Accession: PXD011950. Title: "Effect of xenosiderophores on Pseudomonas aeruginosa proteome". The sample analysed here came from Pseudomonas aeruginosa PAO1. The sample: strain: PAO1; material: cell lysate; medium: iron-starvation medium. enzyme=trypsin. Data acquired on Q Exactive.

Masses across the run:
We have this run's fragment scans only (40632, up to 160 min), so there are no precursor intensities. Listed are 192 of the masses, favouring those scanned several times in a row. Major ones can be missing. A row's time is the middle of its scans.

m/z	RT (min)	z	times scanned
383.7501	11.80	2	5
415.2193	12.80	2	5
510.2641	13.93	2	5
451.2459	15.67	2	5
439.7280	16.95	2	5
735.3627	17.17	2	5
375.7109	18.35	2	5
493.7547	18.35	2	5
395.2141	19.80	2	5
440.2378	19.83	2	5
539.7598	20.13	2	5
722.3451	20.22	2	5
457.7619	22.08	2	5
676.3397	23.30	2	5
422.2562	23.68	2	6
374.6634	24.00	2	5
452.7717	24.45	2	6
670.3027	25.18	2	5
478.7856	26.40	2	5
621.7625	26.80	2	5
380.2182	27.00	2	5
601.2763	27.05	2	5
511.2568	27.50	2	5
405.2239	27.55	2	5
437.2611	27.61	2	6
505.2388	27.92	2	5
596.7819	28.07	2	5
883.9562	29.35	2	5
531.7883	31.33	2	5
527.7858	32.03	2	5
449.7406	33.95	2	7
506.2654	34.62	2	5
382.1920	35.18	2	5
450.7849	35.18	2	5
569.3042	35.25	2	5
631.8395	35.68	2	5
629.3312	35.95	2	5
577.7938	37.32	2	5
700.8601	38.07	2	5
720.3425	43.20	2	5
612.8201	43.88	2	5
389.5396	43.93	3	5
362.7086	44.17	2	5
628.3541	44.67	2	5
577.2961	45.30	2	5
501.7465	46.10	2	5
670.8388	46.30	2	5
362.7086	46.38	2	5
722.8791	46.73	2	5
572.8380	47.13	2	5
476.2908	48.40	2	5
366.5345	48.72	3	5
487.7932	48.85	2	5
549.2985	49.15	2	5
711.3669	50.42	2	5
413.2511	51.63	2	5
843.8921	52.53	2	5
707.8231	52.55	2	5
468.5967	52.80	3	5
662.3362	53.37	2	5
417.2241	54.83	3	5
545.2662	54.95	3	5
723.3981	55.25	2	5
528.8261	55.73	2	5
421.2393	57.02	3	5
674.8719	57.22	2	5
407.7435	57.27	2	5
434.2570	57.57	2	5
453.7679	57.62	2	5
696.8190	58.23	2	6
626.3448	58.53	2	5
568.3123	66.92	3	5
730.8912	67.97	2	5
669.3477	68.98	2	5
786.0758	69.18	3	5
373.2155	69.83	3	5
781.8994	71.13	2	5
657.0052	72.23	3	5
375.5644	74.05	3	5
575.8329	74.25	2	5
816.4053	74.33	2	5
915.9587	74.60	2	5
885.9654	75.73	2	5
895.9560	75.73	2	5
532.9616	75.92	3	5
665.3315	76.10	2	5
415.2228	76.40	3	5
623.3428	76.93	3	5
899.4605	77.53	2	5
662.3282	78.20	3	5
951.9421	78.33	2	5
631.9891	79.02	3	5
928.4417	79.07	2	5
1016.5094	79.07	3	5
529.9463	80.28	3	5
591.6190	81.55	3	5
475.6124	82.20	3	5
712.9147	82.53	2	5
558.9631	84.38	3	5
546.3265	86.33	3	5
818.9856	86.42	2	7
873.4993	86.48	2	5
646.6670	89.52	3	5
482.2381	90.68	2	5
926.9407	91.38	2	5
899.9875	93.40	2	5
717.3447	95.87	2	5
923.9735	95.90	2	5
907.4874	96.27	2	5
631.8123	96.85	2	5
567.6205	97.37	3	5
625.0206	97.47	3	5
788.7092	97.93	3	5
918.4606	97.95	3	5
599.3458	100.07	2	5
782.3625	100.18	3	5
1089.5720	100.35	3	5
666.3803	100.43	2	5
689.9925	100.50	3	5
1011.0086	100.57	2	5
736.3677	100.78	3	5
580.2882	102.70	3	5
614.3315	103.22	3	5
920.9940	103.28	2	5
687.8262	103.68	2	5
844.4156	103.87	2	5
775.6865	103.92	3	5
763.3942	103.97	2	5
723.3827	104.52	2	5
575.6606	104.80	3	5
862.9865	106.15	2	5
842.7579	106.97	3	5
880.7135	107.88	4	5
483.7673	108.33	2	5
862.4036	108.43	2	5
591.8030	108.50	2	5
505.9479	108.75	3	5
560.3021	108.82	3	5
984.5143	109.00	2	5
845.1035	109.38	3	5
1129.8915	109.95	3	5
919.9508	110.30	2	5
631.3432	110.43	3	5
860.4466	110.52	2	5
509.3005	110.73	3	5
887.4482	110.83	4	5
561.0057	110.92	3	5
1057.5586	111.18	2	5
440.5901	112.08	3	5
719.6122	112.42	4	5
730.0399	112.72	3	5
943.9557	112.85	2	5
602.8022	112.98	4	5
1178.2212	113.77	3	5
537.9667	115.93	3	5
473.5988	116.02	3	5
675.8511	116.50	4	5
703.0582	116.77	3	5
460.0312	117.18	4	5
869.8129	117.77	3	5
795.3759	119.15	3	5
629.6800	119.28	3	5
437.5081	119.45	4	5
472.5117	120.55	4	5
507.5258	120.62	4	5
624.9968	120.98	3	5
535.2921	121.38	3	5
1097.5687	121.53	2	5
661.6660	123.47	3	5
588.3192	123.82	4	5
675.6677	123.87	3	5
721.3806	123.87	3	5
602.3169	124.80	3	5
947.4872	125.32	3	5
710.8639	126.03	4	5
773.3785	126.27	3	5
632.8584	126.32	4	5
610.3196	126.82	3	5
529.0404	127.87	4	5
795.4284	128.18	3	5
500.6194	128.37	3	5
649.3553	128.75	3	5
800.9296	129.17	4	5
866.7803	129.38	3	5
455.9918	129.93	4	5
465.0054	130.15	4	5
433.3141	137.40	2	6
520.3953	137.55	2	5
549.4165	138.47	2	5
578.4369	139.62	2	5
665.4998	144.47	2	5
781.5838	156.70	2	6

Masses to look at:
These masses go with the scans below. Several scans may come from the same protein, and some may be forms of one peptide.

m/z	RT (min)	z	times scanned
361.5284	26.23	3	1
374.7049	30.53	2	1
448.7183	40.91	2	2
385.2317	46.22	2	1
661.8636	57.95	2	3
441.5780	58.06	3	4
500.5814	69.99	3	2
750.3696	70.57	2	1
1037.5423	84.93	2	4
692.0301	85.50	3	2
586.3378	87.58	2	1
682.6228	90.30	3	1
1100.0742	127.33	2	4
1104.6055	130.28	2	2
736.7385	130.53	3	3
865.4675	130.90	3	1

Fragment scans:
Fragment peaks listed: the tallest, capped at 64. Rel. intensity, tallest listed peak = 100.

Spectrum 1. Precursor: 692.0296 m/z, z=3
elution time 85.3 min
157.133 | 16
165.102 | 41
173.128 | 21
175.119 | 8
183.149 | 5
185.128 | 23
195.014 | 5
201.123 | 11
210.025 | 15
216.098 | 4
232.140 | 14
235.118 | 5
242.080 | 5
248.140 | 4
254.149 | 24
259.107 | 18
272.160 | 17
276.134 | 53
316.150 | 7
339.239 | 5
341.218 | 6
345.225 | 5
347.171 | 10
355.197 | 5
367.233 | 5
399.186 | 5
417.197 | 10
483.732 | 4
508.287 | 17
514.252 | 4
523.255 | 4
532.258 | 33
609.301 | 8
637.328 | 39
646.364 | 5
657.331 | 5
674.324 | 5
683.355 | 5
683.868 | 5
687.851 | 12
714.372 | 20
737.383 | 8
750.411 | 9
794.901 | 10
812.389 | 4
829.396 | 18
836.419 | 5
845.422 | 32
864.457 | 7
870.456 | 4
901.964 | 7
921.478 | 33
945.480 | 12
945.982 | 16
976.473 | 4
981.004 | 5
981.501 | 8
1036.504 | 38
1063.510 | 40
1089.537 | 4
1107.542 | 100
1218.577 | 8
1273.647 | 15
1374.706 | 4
Interpreted peaks:
- a2, 157.13
- b2, 185.13
- b3-H2O, 254.15
- b3, 272.16
- int TDV, 316.15
- y3, 341.22
- b4-H2O, 367.23
- int SITD, 417.20
- y8(2+), 483.73
- y9(2+), 532.26
- y11(2+), 637.33
- y12(2+), 687.85
- y6, 714.37
- y13(2+), 737.38
- y14(2+), 794.90
- y7, 829.40
- y15-H2O(2+), 836.42
- y15(2+), 845.42
- y16(2+), 901.96
- y17(2+), 945.48
- y17(2+) 13C, 945.98
- y18(2+), 981.00
- y18(2+) 13C, 981.50
- y9, 1063.51
- y11, 1273.65
- y12, 1374.71
Peptide call: IASITDVTPIPHN[+0.9840]GC[+57.0215]RPPK
Conf.: secure, 99%
Source protein: Small ribosomal subunit protein uS11 (rpsK, Q9HWF8)

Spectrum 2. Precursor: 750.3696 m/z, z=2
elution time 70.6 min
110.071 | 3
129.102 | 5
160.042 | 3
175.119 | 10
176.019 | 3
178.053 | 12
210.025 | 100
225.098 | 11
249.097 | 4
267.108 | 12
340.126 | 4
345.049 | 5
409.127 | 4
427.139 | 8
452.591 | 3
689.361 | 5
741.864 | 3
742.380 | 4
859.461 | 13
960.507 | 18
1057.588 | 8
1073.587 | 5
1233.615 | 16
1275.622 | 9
Interpreted peaks:
- immonium H, 110.07
- y1, 175.12
- b2-H2O, 249.10
- b2, 267.11
- b3-H2O, 409.13
- b3, 427.14
- y6, 689.36
- parent-NH3(2+), 741.86
- y8, 859.46
- y9, 960.51
- y10, 1073.59
- y11, 1233.62
Peptide call: EHC[+57.0215]ITGITANVER
Conf.: secure, 99%
Source protein: Aspartate ammonia-lyase (aspA, Q9HTD7)

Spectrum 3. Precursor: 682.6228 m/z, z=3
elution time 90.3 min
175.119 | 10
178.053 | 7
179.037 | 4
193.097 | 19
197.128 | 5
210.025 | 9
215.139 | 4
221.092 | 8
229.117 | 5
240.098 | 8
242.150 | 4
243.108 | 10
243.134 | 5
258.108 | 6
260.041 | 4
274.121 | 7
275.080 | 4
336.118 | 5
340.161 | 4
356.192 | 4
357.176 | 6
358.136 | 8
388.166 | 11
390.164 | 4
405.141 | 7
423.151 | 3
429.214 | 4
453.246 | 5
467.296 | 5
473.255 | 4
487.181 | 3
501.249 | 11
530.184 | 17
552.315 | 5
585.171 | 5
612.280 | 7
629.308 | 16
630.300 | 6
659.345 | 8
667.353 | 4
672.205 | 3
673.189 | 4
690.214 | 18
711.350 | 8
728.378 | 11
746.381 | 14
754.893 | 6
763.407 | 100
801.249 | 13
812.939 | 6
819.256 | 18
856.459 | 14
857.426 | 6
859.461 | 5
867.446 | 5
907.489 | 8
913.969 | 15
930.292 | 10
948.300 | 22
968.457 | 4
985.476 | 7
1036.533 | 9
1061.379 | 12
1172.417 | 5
Interpreted peaks: no assignments
Peptide call: unassigned
A peptide near this m/z would explain some peaks: GYDSVPGRDLQLSGGELQR [z=3] - y1 175.12, b2 221.09, b3 336.12, b4 423.15, y6 659.35, y7 746.38, y8 859.46

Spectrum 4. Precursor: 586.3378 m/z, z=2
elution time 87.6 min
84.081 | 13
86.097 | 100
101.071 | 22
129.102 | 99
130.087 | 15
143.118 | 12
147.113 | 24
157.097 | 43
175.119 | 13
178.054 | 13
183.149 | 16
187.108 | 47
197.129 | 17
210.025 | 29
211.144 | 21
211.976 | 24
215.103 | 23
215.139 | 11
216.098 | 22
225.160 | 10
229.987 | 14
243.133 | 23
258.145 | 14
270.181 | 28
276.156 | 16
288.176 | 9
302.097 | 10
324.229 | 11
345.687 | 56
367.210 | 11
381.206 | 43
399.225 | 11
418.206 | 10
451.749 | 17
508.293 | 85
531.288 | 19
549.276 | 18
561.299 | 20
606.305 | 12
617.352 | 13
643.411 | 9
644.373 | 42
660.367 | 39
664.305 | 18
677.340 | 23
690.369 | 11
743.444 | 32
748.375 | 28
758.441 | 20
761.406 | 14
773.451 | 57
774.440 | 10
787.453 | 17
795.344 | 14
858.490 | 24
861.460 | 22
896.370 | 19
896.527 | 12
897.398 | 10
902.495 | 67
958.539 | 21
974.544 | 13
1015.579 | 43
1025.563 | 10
Interpreted peaks:
- immonium K-NH3, 84.08
- immonium L/I, 86.10
- a2, 129.10
- y1-NH3, 130.09
- y1, 147.11
- b2, 157.10
- int LE-CO, 215.14
- int LE, 243.13
- y2-H2O, 258.15
- b3, 270.18
- y2, 276.16
- b4, 399.23
- y7(2+), 451.75
- y8(2+), 508.29
- y4, 561.30
- y5, 660.37
- y6, 773.45
- b8, 896.53
- y7, 902.50
- y8, 1015.58
- b9, 1025.56
Peptide call: GVLELVREEK
Conf.: secure, 99%
Source protein: Aspartate ammonia-lyase (aspA, Q9HTD7)
Apparently also in the isolation window: VPLLAATGMAAR [z=2] - y1 175.12, b2 197.13, y6 606.31, y7 677.34, y8 748.38, y9 861.46, y10 974.54

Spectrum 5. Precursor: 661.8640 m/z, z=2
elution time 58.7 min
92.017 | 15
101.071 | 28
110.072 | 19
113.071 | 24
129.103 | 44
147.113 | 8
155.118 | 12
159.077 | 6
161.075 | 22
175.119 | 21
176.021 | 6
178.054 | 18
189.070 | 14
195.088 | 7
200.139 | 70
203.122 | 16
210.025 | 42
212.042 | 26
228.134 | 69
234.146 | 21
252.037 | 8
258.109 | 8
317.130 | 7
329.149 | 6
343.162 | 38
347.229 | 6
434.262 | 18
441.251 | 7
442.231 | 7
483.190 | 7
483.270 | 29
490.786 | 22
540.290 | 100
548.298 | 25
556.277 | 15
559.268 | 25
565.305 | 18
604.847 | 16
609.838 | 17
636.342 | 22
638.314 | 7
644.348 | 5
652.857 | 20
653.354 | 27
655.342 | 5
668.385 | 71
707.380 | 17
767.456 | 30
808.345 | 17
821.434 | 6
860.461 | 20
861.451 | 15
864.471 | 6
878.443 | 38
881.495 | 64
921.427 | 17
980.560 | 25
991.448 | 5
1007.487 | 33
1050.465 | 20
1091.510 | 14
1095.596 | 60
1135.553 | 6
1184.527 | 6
Interpreted peaks:
- y1, 175.12
- a2, 200.14
- b2, 228.13
- int DVN, 329.15
- b3, 343.16
- y9(2+), 441.25
- b4, 442.23
- y5, 483.27
- y10(2+), 490.79
- y6, 540.29
- y11(2+), 548.30
- b5, 556.28
- y12(2+), 604.85
- b6-NH3, 638.31
- parent-H2O(2+), 652.86
- parent-NH3(2+), 653.35
- b6, 655.34
- y7, 668.39
- y8, 767.46
- y9-NH3, 864.47
- y9, 881.50
- y10, 980.56
- y11, 1095.60
Peptide call: NLDVNVKGPGPGR
Conf.: secure, 99%
Source protein: Small ribosomal subunit protein uS11 (rpsK, Q9HWF8)
Apparently also in the isolation window: GMQEGNAAMSISK [z=2] - y1 147.11, b2 189.07, y2 234.15, b3 317.13, y3 347.23, y4 434.26, y5 565.31, y6 636.34, y7 707.38, y9 878.44, y10 1007.49

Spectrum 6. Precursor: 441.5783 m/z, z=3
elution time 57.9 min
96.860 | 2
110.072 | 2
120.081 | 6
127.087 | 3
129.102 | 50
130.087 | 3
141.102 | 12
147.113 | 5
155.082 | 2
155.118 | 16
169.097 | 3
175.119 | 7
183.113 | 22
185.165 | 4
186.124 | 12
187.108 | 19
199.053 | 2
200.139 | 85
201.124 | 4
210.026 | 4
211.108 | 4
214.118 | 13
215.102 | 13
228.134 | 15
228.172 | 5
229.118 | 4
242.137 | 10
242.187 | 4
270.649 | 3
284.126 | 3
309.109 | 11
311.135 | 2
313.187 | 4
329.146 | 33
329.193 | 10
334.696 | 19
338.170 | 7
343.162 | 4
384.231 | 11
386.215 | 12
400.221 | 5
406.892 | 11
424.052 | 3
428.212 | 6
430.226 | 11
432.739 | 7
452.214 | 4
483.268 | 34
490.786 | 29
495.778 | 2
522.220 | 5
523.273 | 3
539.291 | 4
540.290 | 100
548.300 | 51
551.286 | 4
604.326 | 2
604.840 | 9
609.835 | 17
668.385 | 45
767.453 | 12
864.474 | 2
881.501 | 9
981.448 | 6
The same neutral mass as scan 5, in a different charge state. The peaks in common include scan 5's y5, y6, y7, y8, y9, y10(2+), y11(2+) and y12(2+).
Interpreted peaks:
- int GP-CO, 127.09
- int GP, 155.08
- y1, 175.12
- int KG, 186.12
- int DV-CO, 187.11
- a2, 200.14
- int LD-CO, 201.12
- b2-NH3, 211.11
- int VN, 214.12
- int DV, 215.10
- b2, 228.13
- int VK, 228.17
- int LD, 229.12
- y5(2+), 242.14
- y6(2+), 270.65
- int VNV, 313.19
- int DVN, 329.15
- y3, 329.19
- y7(2+), 334.70
- b3, 343.16
- y8(2+), 384.23
- y4, 386.22
- int DVNV, 428.21
- y9-NH3(2+), 432.74
- y5, 483.27
- y10(2+), 490.79
- y11-H2O(2+), 539.29
- y6, 540.29
- y11(2+), 548.30
- y12(2+), 604.84
- y7, 668.39
- y8, 767.45
- y9-NH3, 864.47
- y9, 881.50
Peptide call: NLDVNVKGPGPGR
Conf.: secure, 99%
Source protein: Small ribosomal subunit protein uS11 (rpsK, Q9HWF8)

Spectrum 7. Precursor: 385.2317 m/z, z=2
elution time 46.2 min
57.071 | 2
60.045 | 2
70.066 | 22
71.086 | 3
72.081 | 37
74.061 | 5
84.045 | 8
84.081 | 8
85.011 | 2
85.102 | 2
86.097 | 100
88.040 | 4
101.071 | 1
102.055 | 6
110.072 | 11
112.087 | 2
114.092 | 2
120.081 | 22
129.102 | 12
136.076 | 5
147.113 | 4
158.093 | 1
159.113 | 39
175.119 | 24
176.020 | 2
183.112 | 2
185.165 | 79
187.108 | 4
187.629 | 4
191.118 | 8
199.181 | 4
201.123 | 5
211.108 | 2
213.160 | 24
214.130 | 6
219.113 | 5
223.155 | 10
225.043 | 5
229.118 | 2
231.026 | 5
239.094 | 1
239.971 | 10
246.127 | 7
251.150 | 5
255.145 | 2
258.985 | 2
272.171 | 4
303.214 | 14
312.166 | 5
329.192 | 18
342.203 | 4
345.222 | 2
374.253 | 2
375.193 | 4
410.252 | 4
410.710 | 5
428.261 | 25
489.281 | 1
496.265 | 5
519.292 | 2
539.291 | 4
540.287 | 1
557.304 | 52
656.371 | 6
Interpreted peaks:
- immonium P, 70.07
- immonium V, 72.08
- immonium E-H2O, 84.05
- immonium L/I, 86.10
- immonium E, 102.06
- immonium R-NH3, 112.09
- y1-NH3, 158.09
- y1, 175.12
- a2, 185.17
- int VE-CO, 201.12
- int VE-H2O, 211.11
- b2, 213.16
- int VE, 229.12
- y2-NH3, 255.15
- y2, 272.17
- y3-NH3, 312.17
- y3, 329.19
- b3, 342.20
- y4-H2O, 410.25
- y4, 428.26
- y5-H2O, 539.29
- y5, 557.30
- y6, 656.37
Peptide call: LVEVGPR
Conf.: uncertain, 50%
Other possibilities: IVEVGPR (uncertain, 50%)
Source protein: 3-hydroxy-3-isohexenylglutaryl-CoA/hydroxy-methylglutaryl-CoA lyase (liuE, Q9I2A0)

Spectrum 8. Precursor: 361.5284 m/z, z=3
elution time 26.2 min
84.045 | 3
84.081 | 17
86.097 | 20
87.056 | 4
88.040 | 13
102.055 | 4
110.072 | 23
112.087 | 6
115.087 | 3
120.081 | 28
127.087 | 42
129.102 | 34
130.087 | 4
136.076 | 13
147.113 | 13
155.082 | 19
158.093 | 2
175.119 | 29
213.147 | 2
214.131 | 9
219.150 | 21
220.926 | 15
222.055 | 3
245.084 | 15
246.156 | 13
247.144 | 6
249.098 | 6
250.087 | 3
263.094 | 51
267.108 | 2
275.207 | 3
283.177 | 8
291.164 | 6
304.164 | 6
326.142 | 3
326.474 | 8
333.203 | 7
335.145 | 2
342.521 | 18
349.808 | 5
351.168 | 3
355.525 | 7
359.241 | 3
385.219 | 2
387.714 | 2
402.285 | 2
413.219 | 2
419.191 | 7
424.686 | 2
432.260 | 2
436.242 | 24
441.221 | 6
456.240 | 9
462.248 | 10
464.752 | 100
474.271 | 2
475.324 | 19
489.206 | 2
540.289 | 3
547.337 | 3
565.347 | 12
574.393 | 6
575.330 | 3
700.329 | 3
Interpreted peaks:
- immonium E-H2O, 84.05
- immonium E, 102.06
- immonium R-NH3, 112.09
- a2, 127.09
- b2, 155.08
- y1-NH3, 158.09
- y1, 175.12
- y8(3+), 291.16
- y10(3+), 342.52
- parent-H2O(3+), 355.53
- y7(2+), 387.71
- y4, 432.26
- y8(2+), 436.24
- y9-NH3(2+), 456.24
- y9(2+), 464.75
Peptide call: GPGPGRESAVR
Conf.: secure, 99%
Source protein: Small ribosomal subunit protein uS11 (rpsK, Q9HWF8)

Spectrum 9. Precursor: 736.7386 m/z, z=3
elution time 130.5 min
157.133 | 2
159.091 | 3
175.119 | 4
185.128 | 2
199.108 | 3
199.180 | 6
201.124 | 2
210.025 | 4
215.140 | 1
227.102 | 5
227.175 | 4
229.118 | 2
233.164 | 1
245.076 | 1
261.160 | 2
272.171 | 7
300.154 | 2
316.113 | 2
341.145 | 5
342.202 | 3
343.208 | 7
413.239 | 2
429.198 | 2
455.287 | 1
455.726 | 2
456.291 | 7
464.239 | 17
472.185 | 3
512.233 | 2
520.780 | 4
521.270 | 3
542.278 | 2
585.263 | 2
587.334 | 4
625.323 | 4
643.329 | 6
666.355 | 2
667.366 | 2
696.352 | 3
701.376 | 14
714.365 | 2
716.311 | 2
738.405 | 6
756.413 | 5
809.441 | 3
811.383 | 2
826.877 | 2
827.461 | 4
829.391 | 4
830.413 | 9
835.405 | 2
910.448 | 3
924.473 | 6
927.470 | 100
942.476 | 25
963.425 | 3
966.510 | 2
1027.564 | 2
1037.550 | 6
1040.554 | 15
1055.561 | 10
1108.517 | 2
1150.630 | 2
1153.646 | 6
Interpreted peaks:
- int LA-CO, 157.13
- y1, 175.12
- int LA, 185.13
- int PE-CO, 199.11
- a2, 199.18
- int LD-CO, 201.12
- int TL, 215.14
- int PE, 227.10
- b2, 227.18
- int LD, 229.12
- int DE, 245.08
- y2, 272.17
- int LAD, 300.15
- int DEA, 316.11
- int PEN, 341.15
- b3, 342.20
- y3, 343.21
- int LADI, 413.24
- int LDEA, 429.20
- int DILL, 455.29
- y8-NH3(2+), 455.73
- y4, 456.29
- y8(2+), 464.24
- int PENM, 472.19
- y9(2+), 520.78
- b5, 542.28
- y5, 587.33
- b6-H2O, 625.32
- b6, 643.33
- y6, 701.38
- b7-H2O, 738.41
- b7, 756.41
- b8-H2O, 809.44
- y7, 830.41
- y8-NH3, 910.45
- b9-H2O, 924.47
- y8, 927.47
- b9, 942.48
- a10, 1027.56
- b10-H2O, 1037.55
- y9, 1040.55
- b10, 1055.56
- b11-H2O, 1150.63
- y10, 1153.65
Peptide call: LLDEATLADILLPENMIAPR
Conf.: secure, 99%
Source protein: Aspartate ammonia-lyase (aspA, Q9HTD7)

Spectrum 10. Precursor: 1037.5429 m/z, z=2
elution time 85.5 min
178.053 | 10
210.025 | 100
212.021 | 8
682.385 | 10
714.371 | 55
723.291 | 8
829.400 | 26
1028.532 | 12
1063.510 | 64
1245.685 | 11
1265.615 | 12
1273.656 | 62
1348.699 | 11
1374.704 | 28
Same neutral mass as scan 1, in a different charge state and at about the same time. Shared peaks include scan 1's y6, y7, y9, y11 and y12.
Interpreted peaks:
- b7-H2O, 682.39
- y6, 714.37
- y7, 829.40
- parent-H2O(2+), 1028.53
- y9, 1063.51
- b12, 1245.69
- y11, 1273.66
- y12, 1374.70
Peptide call: IASITDVTPIPHN[+0.9840]GC[+57.0215]RPPK
Conf.: probable, 90%
Source protein: Small ribosomal subunit protein uS11 (rpsK, Q9HWF8)

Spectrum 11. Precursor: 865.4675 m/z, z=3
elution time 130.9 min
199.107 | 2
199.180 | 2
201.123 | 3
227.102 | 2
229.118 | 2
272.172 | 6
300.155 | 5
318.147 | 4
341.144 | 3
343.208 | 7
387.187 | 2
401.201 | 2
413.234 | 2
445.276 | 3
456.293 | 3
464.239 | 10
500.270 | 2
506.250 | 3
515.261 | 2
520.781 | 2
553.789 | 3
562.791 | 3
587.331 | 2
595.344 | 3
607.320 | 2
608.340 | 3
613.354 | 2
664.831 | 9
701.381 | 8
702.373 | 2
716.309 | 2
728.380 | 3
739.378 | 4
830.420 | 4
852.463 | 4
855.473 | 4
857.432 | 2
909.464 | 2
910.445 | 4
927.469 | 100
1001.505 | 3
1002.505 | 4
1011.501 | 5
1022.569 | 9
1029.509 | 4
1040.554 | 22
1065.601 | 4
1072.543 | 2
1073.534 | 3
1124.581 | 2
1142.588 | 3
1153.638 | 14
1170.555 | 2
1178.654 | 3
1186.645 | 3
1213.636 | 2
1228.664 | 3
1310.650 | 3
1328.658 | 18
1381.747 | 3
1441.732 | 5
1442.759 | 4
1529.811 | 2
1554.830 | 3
Relative to scan 9, the neutral mass is about 386.19 Da heavier. Recurring here: scan 9's y5, y6, y7, y8, y8(2+), y9, y9(2+) and y10. Shifted by that mass: that scan's b2 to 613.35 (b5 here), b3 to 728.38 (b6 here), b6 to 1029.51 (b9 here), b7 to 1142.59 (b10 here), b9 to 1328.66 (b12 here).
Interpreted peaks:
- int PE-CO, 199.11
- int LD-CO, 201.12
- int PE, 227.10
- int LD, 229.12
- y2, 272.17
- int LAD, 300.16
- int PEN, 341.14
- y3, 343.21
- b3, 387.19
- int TLAD, 401.20
- y4, 456.29
- y8(2+), 464.24
- b4, 500.27
- b9-H2O(2+), 506.25
- b9(2+), 515.26
- y9(2+), 520.78
- b10-H2O(2+), 562.79
- y5, 587.33
- b5-H2O, 595.34
- b11(2+), 607.32
- b5, 613.35
- b12(2+), 664.83
- y6, 701.38
- b6, 728.38
- y7, 830.42
- b7, 857.43
- y8-H2O, 909.46
- b8-H2O, 910.45
- y8, 927.47
- b9-H2O, 1011.50
- b9, 1029.51
- y9, 1040.55
- b10-H2O, 1124.58
- b10, 1142.59
- y10, 1153.64
- b11, 1213.64
- b12-H2O, 1310.65
- b12, 1328.66
- y12, 1381.75
- b13, 1441.73
- b14, 1554.83
Peptide call: EEKLLDEATLADILLPENMIAPR
Conf.: secure, 99%
Source protein: Aspartate ammonia-lyase (aspA, Q9HTD7)

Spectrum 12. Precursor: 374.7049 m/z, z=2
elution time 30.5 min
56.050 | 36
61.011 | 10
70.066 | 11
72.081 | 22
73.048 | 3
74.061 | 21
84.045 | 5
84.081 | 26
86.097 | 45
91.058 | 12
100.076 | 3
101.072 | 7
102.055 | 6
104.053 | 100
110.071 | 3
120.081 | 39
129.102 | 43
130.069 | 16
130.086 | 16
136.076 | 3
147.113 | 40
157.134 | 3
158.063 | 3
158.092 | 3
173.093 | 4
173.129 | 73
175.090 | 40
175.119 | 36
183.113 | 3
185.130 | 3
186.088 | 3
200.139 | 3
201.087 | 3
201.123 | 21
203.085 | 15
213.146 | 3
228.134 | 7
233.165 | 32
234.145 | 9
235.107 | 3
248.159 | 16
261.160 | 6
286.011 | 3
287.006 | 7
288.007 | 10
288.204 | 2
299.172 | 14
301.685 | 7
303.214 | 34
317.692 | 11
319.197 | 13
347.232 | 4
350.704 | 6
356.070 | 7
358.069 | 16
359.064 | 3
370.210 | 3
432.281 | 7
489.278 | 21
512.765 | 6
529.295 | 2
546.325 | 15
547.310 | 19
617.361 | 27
Interpreted peaks:
- immonium T, 74.06
- immonium K-NH3, 84.08
- immonium L/I, 86.10
- immonium M, 104.05
- y1-H2O, 129.10
- y1-NH3, 130.09
- y1, 147.11
- a2, 175.09
- b2, 203.09
- y2, 248.16
- int ANL, 299.17
- y3, 319.20
- int ANLA, 370.21
- y4, 432.28
- y5-NH3, 529.30
- y5, 546.33
- y6, 617.36
Peptide call: MANLATK
Conf.: secure, 99%
Source protein: 7-cyano-7-deazaguanine synthase (queC, Q9I4Z2)

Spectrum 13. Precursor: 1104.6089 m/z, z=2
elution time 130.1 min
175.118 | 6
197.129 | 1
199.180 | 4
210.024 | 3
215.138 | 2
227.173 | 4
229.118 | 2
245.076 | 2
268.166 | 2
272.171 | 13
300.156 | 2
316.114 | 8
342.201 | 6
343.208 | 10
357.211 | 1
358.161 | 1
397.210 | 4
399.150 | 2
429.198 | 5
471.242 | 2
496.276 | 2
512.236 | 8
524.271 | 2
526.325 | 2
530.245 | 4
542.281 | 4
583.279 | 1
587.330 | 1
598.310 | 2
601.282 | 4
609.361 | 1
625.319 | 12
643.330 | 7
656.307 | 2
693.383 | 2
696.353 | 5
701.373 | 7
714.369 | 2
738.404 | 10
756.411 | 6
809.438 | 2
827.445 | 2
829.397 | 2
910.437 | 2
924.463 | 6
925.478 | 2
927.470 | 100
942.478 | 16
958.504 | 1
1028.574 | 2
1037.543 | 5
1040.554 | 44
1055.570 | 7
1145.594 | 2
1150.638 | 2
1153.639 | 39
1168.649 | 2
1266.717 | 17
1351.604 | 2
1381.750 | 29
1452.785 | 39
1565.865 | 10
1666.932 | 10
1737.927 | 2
Same neutral mass as scan 9, at another charge and at about the same time. Shared peaks include that scan's y1, y2, y3, y5, y6, y8, y9 and y10.
Interpreted peaks:
- y1, 175.12
- int TL-H2O, 197.13
- a2, 199.18
- int TL, 215.14
- b2, 227.17
- int LD, 229.12
- int DE, 245.08
- y2, 272.17
- int LAD, 300.16
- int DEA, 316.11
- b3, 342.20
- y3, 343.21
- int ATLA, 357.21
- int LDE, 358.16
- int LDEA, 429.20
- b4, 471.24
- b5-H2O, 524.27
- b5, 542.28
- y5, 587.33
- b6-H2O, 625.32
- b6, 643.33
- int PENMIA, 656.31
- y6, 701.37
- b7-H2O, 738.40
- b7, 756.41
- b8-H2O, 809.44
- b8, 827.45
- y8-NH3, 910.44
- b9-H2O, 924.46
- y17-NH3(2+), 925.48
- y8, 927.47
- b9, 942.48
- b10-H2O, 1037.54
- y9, 1040.55
- b10, 1055.57
- b11-H2O, 1150.64
- y10, 1153.64
- b11, 1168.65
- y11, 1266.72
- y12, 1381.75
- y13, 1452.79
- y14, 1565.87
- y15, 1666.93
- y16, 1737.93
Peptide call: LLDEATLADILLPENMIAPR
Conf.: probable, 90%
Source protein: Aspartate ammonia-lyase (aspA, Q9HTD7)

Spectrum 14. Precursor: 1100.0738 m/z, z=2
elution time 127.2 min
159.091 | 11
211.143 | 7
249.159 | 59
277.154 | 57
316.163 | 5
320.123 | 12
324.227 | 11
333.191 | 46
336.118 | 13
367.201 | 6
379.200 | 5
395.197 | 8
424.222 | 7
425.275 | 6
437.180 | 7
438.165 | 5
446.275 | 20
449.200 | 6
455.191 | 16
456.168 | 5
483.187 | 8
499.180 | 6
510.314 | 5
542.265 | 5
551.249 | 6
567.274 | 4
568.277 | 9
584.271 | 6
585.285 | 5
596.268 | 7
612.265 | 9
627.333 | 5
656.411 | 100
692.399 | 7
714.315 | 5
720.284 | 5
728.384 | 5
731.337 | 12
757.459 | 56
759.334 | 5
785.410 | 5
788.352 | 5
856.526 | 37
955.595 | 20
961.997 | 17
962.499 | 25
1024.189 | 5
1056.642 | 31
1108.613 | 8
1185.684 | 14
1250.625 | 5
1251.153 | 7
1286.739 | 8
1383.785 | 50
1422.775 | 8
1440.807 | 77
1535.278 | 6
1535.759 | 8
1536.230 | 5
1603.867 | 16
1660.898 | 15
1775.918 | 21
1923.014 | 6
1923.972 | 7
Interpreted peaks: no assignments
Peptide call: unassigned

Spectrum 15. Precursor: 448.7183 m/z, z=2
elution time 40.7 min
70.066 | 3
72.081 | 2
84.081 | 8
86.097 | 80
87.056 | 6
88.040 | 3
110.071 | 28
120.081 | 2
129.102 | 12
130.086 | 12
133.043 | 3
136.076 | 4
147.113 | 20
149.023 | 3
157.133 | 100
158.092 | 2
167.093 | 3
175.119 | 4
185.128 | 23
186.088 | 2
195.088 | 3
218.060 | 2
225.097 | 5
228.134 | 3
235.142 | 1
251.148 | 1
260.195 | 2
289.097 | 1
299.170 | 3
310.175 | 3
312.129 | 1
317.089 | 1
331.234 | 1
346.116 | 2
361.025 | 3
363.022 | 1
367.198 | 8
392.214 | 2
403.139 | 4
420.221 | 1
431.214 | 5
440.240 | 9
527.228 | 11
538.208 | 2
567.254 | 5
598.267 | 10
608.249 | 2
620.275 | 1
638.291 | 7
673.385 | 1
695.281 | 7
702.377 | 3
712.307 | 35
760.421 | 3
Interpreted peaks:
- immonium K-NH3, 84.08
- immonium L/I, 86.10
- immonium N, 87.06
- y1-H2O, 129.10
- y1-NH3, 130.09
- immonium C(cam), 133.04
- immonium Y, 136.08
- y1, 147.11
- a2, 157.13
- int NA-CO, 158.09
- b2, 185.13
- int NA, 186.09
- int C[+57.0215]G, 218.06
- int LN, 228.13
- int AC[+57.0215]G, 289.10
- b3, 299.17
- y2, 310.18
- int NAC[+57.0215], 346.12
- y3, 367.20
- int NAC[+57.0215]G, 403.14
- y4, 527.23
- y5, 598.27
- y6-NH3, 695.28
- y6, 712.31
Peptide call: ALNAC[+57.0215]GYK
Conf.: secure, 99%
Source protein: Small ribosomal subunit protein uS11 (rpsK, Q9HWF8)

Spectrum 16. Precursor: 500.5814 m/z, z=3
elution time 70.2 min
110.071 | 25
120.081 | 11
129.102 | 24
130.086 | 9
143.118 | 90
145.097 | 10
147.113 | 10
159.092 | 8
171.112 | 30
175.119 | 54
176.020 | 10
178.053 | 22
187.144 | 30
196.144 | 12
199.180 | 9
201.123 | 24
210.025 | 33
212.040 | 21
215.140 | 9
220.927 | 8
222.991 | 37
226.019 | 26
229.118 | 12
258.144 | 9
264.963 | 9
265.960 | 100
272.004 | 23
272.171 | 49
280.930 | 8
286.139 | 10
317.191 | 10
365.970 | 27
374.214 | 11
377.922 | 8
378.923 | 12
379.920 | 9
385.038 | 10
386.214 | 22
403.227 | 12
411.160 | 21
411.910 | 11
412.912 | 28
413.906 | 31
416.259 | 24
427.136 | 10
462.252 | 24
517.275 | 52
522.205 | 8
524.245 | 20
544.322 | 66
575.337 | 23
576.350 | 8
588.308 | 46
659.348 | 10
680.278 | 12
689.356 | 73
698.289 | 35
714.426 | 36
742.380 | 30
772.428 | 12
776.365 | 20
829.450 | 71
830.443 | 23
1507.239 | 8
Same neutral mass as scan 2, in a different charge state and at about the same time. The peaks in common include scan 2's b3, y1 and y6.
Interpreted peaks:
- immonium H, 110.07
- y1, 175.12
- y3, 403.23
- b3, 427.14
- y4, 517.28
- b4-H2O, 522.21
- y5, 588.31
- b6-H2O, 680.28
- y6, 689.36
- b6, 698.29
Peptide call: EHC[+57.0215]ITGITANVER
Conf.: secure, 99%
Source protein: Aspartate ammonia-lyase (aspA, Q9HTD7)

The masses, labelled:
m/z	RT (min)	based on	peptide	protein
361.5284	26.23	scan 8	GPGPGRESAVR	rpsK
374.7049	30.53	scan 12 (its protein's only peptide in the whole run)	MANLATK	queC (rests on one peptide)
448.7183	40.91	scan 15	ALNAC[+57.0215]GYK	rpsK
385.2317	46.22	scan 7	LVEVGPR (I or L uncertain)	liuE
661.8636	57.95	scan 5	NLDVNVKGPGPGR	rpsK
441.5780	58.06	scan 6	NLDVNVKGPGPGR	rpsK
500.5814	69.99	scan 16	EHC[+57.0215]ITGITANVER	aspA
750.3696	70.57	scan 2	EHC[+57.0215]ITGITANVER	aspA
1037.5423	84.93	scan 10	IASITDVTPIPHN[+0.9840]GC[+57.0215]RPPK	rpsK
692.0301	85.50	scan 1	IASITDVTPIPHN[+0.9840]GC[+57.0215]RPPK	rpsK
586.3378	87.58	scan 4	GVLELVREEK	aspA
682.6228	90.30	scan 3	unlabelled	-
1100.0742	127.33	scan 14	unlabelled	-
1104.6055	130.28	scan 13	LLDEATLADILLPENMIAPR	aspA
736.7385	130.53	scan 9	LLDEATLADILLPENMIAPR	aspA
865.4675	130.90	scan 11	EEKLLDEATLADILLPENMIAPR	aspA

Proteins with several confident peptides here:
- Scans 1, 5, 6, 8, 10 and 15: 4 peptides of Small ribosomal subunit protein uS11 (rpsK, Q9HWF8). These scans cover residues 81-125 of its 129 residues.
- Scans 2, 4, 9, 11, 13 and 16: 4 peptides of Aspartate ammonia-lyase (aspA, Q9HTD7). These scans cover residues 390-402 and 439-468 of its 474 residues.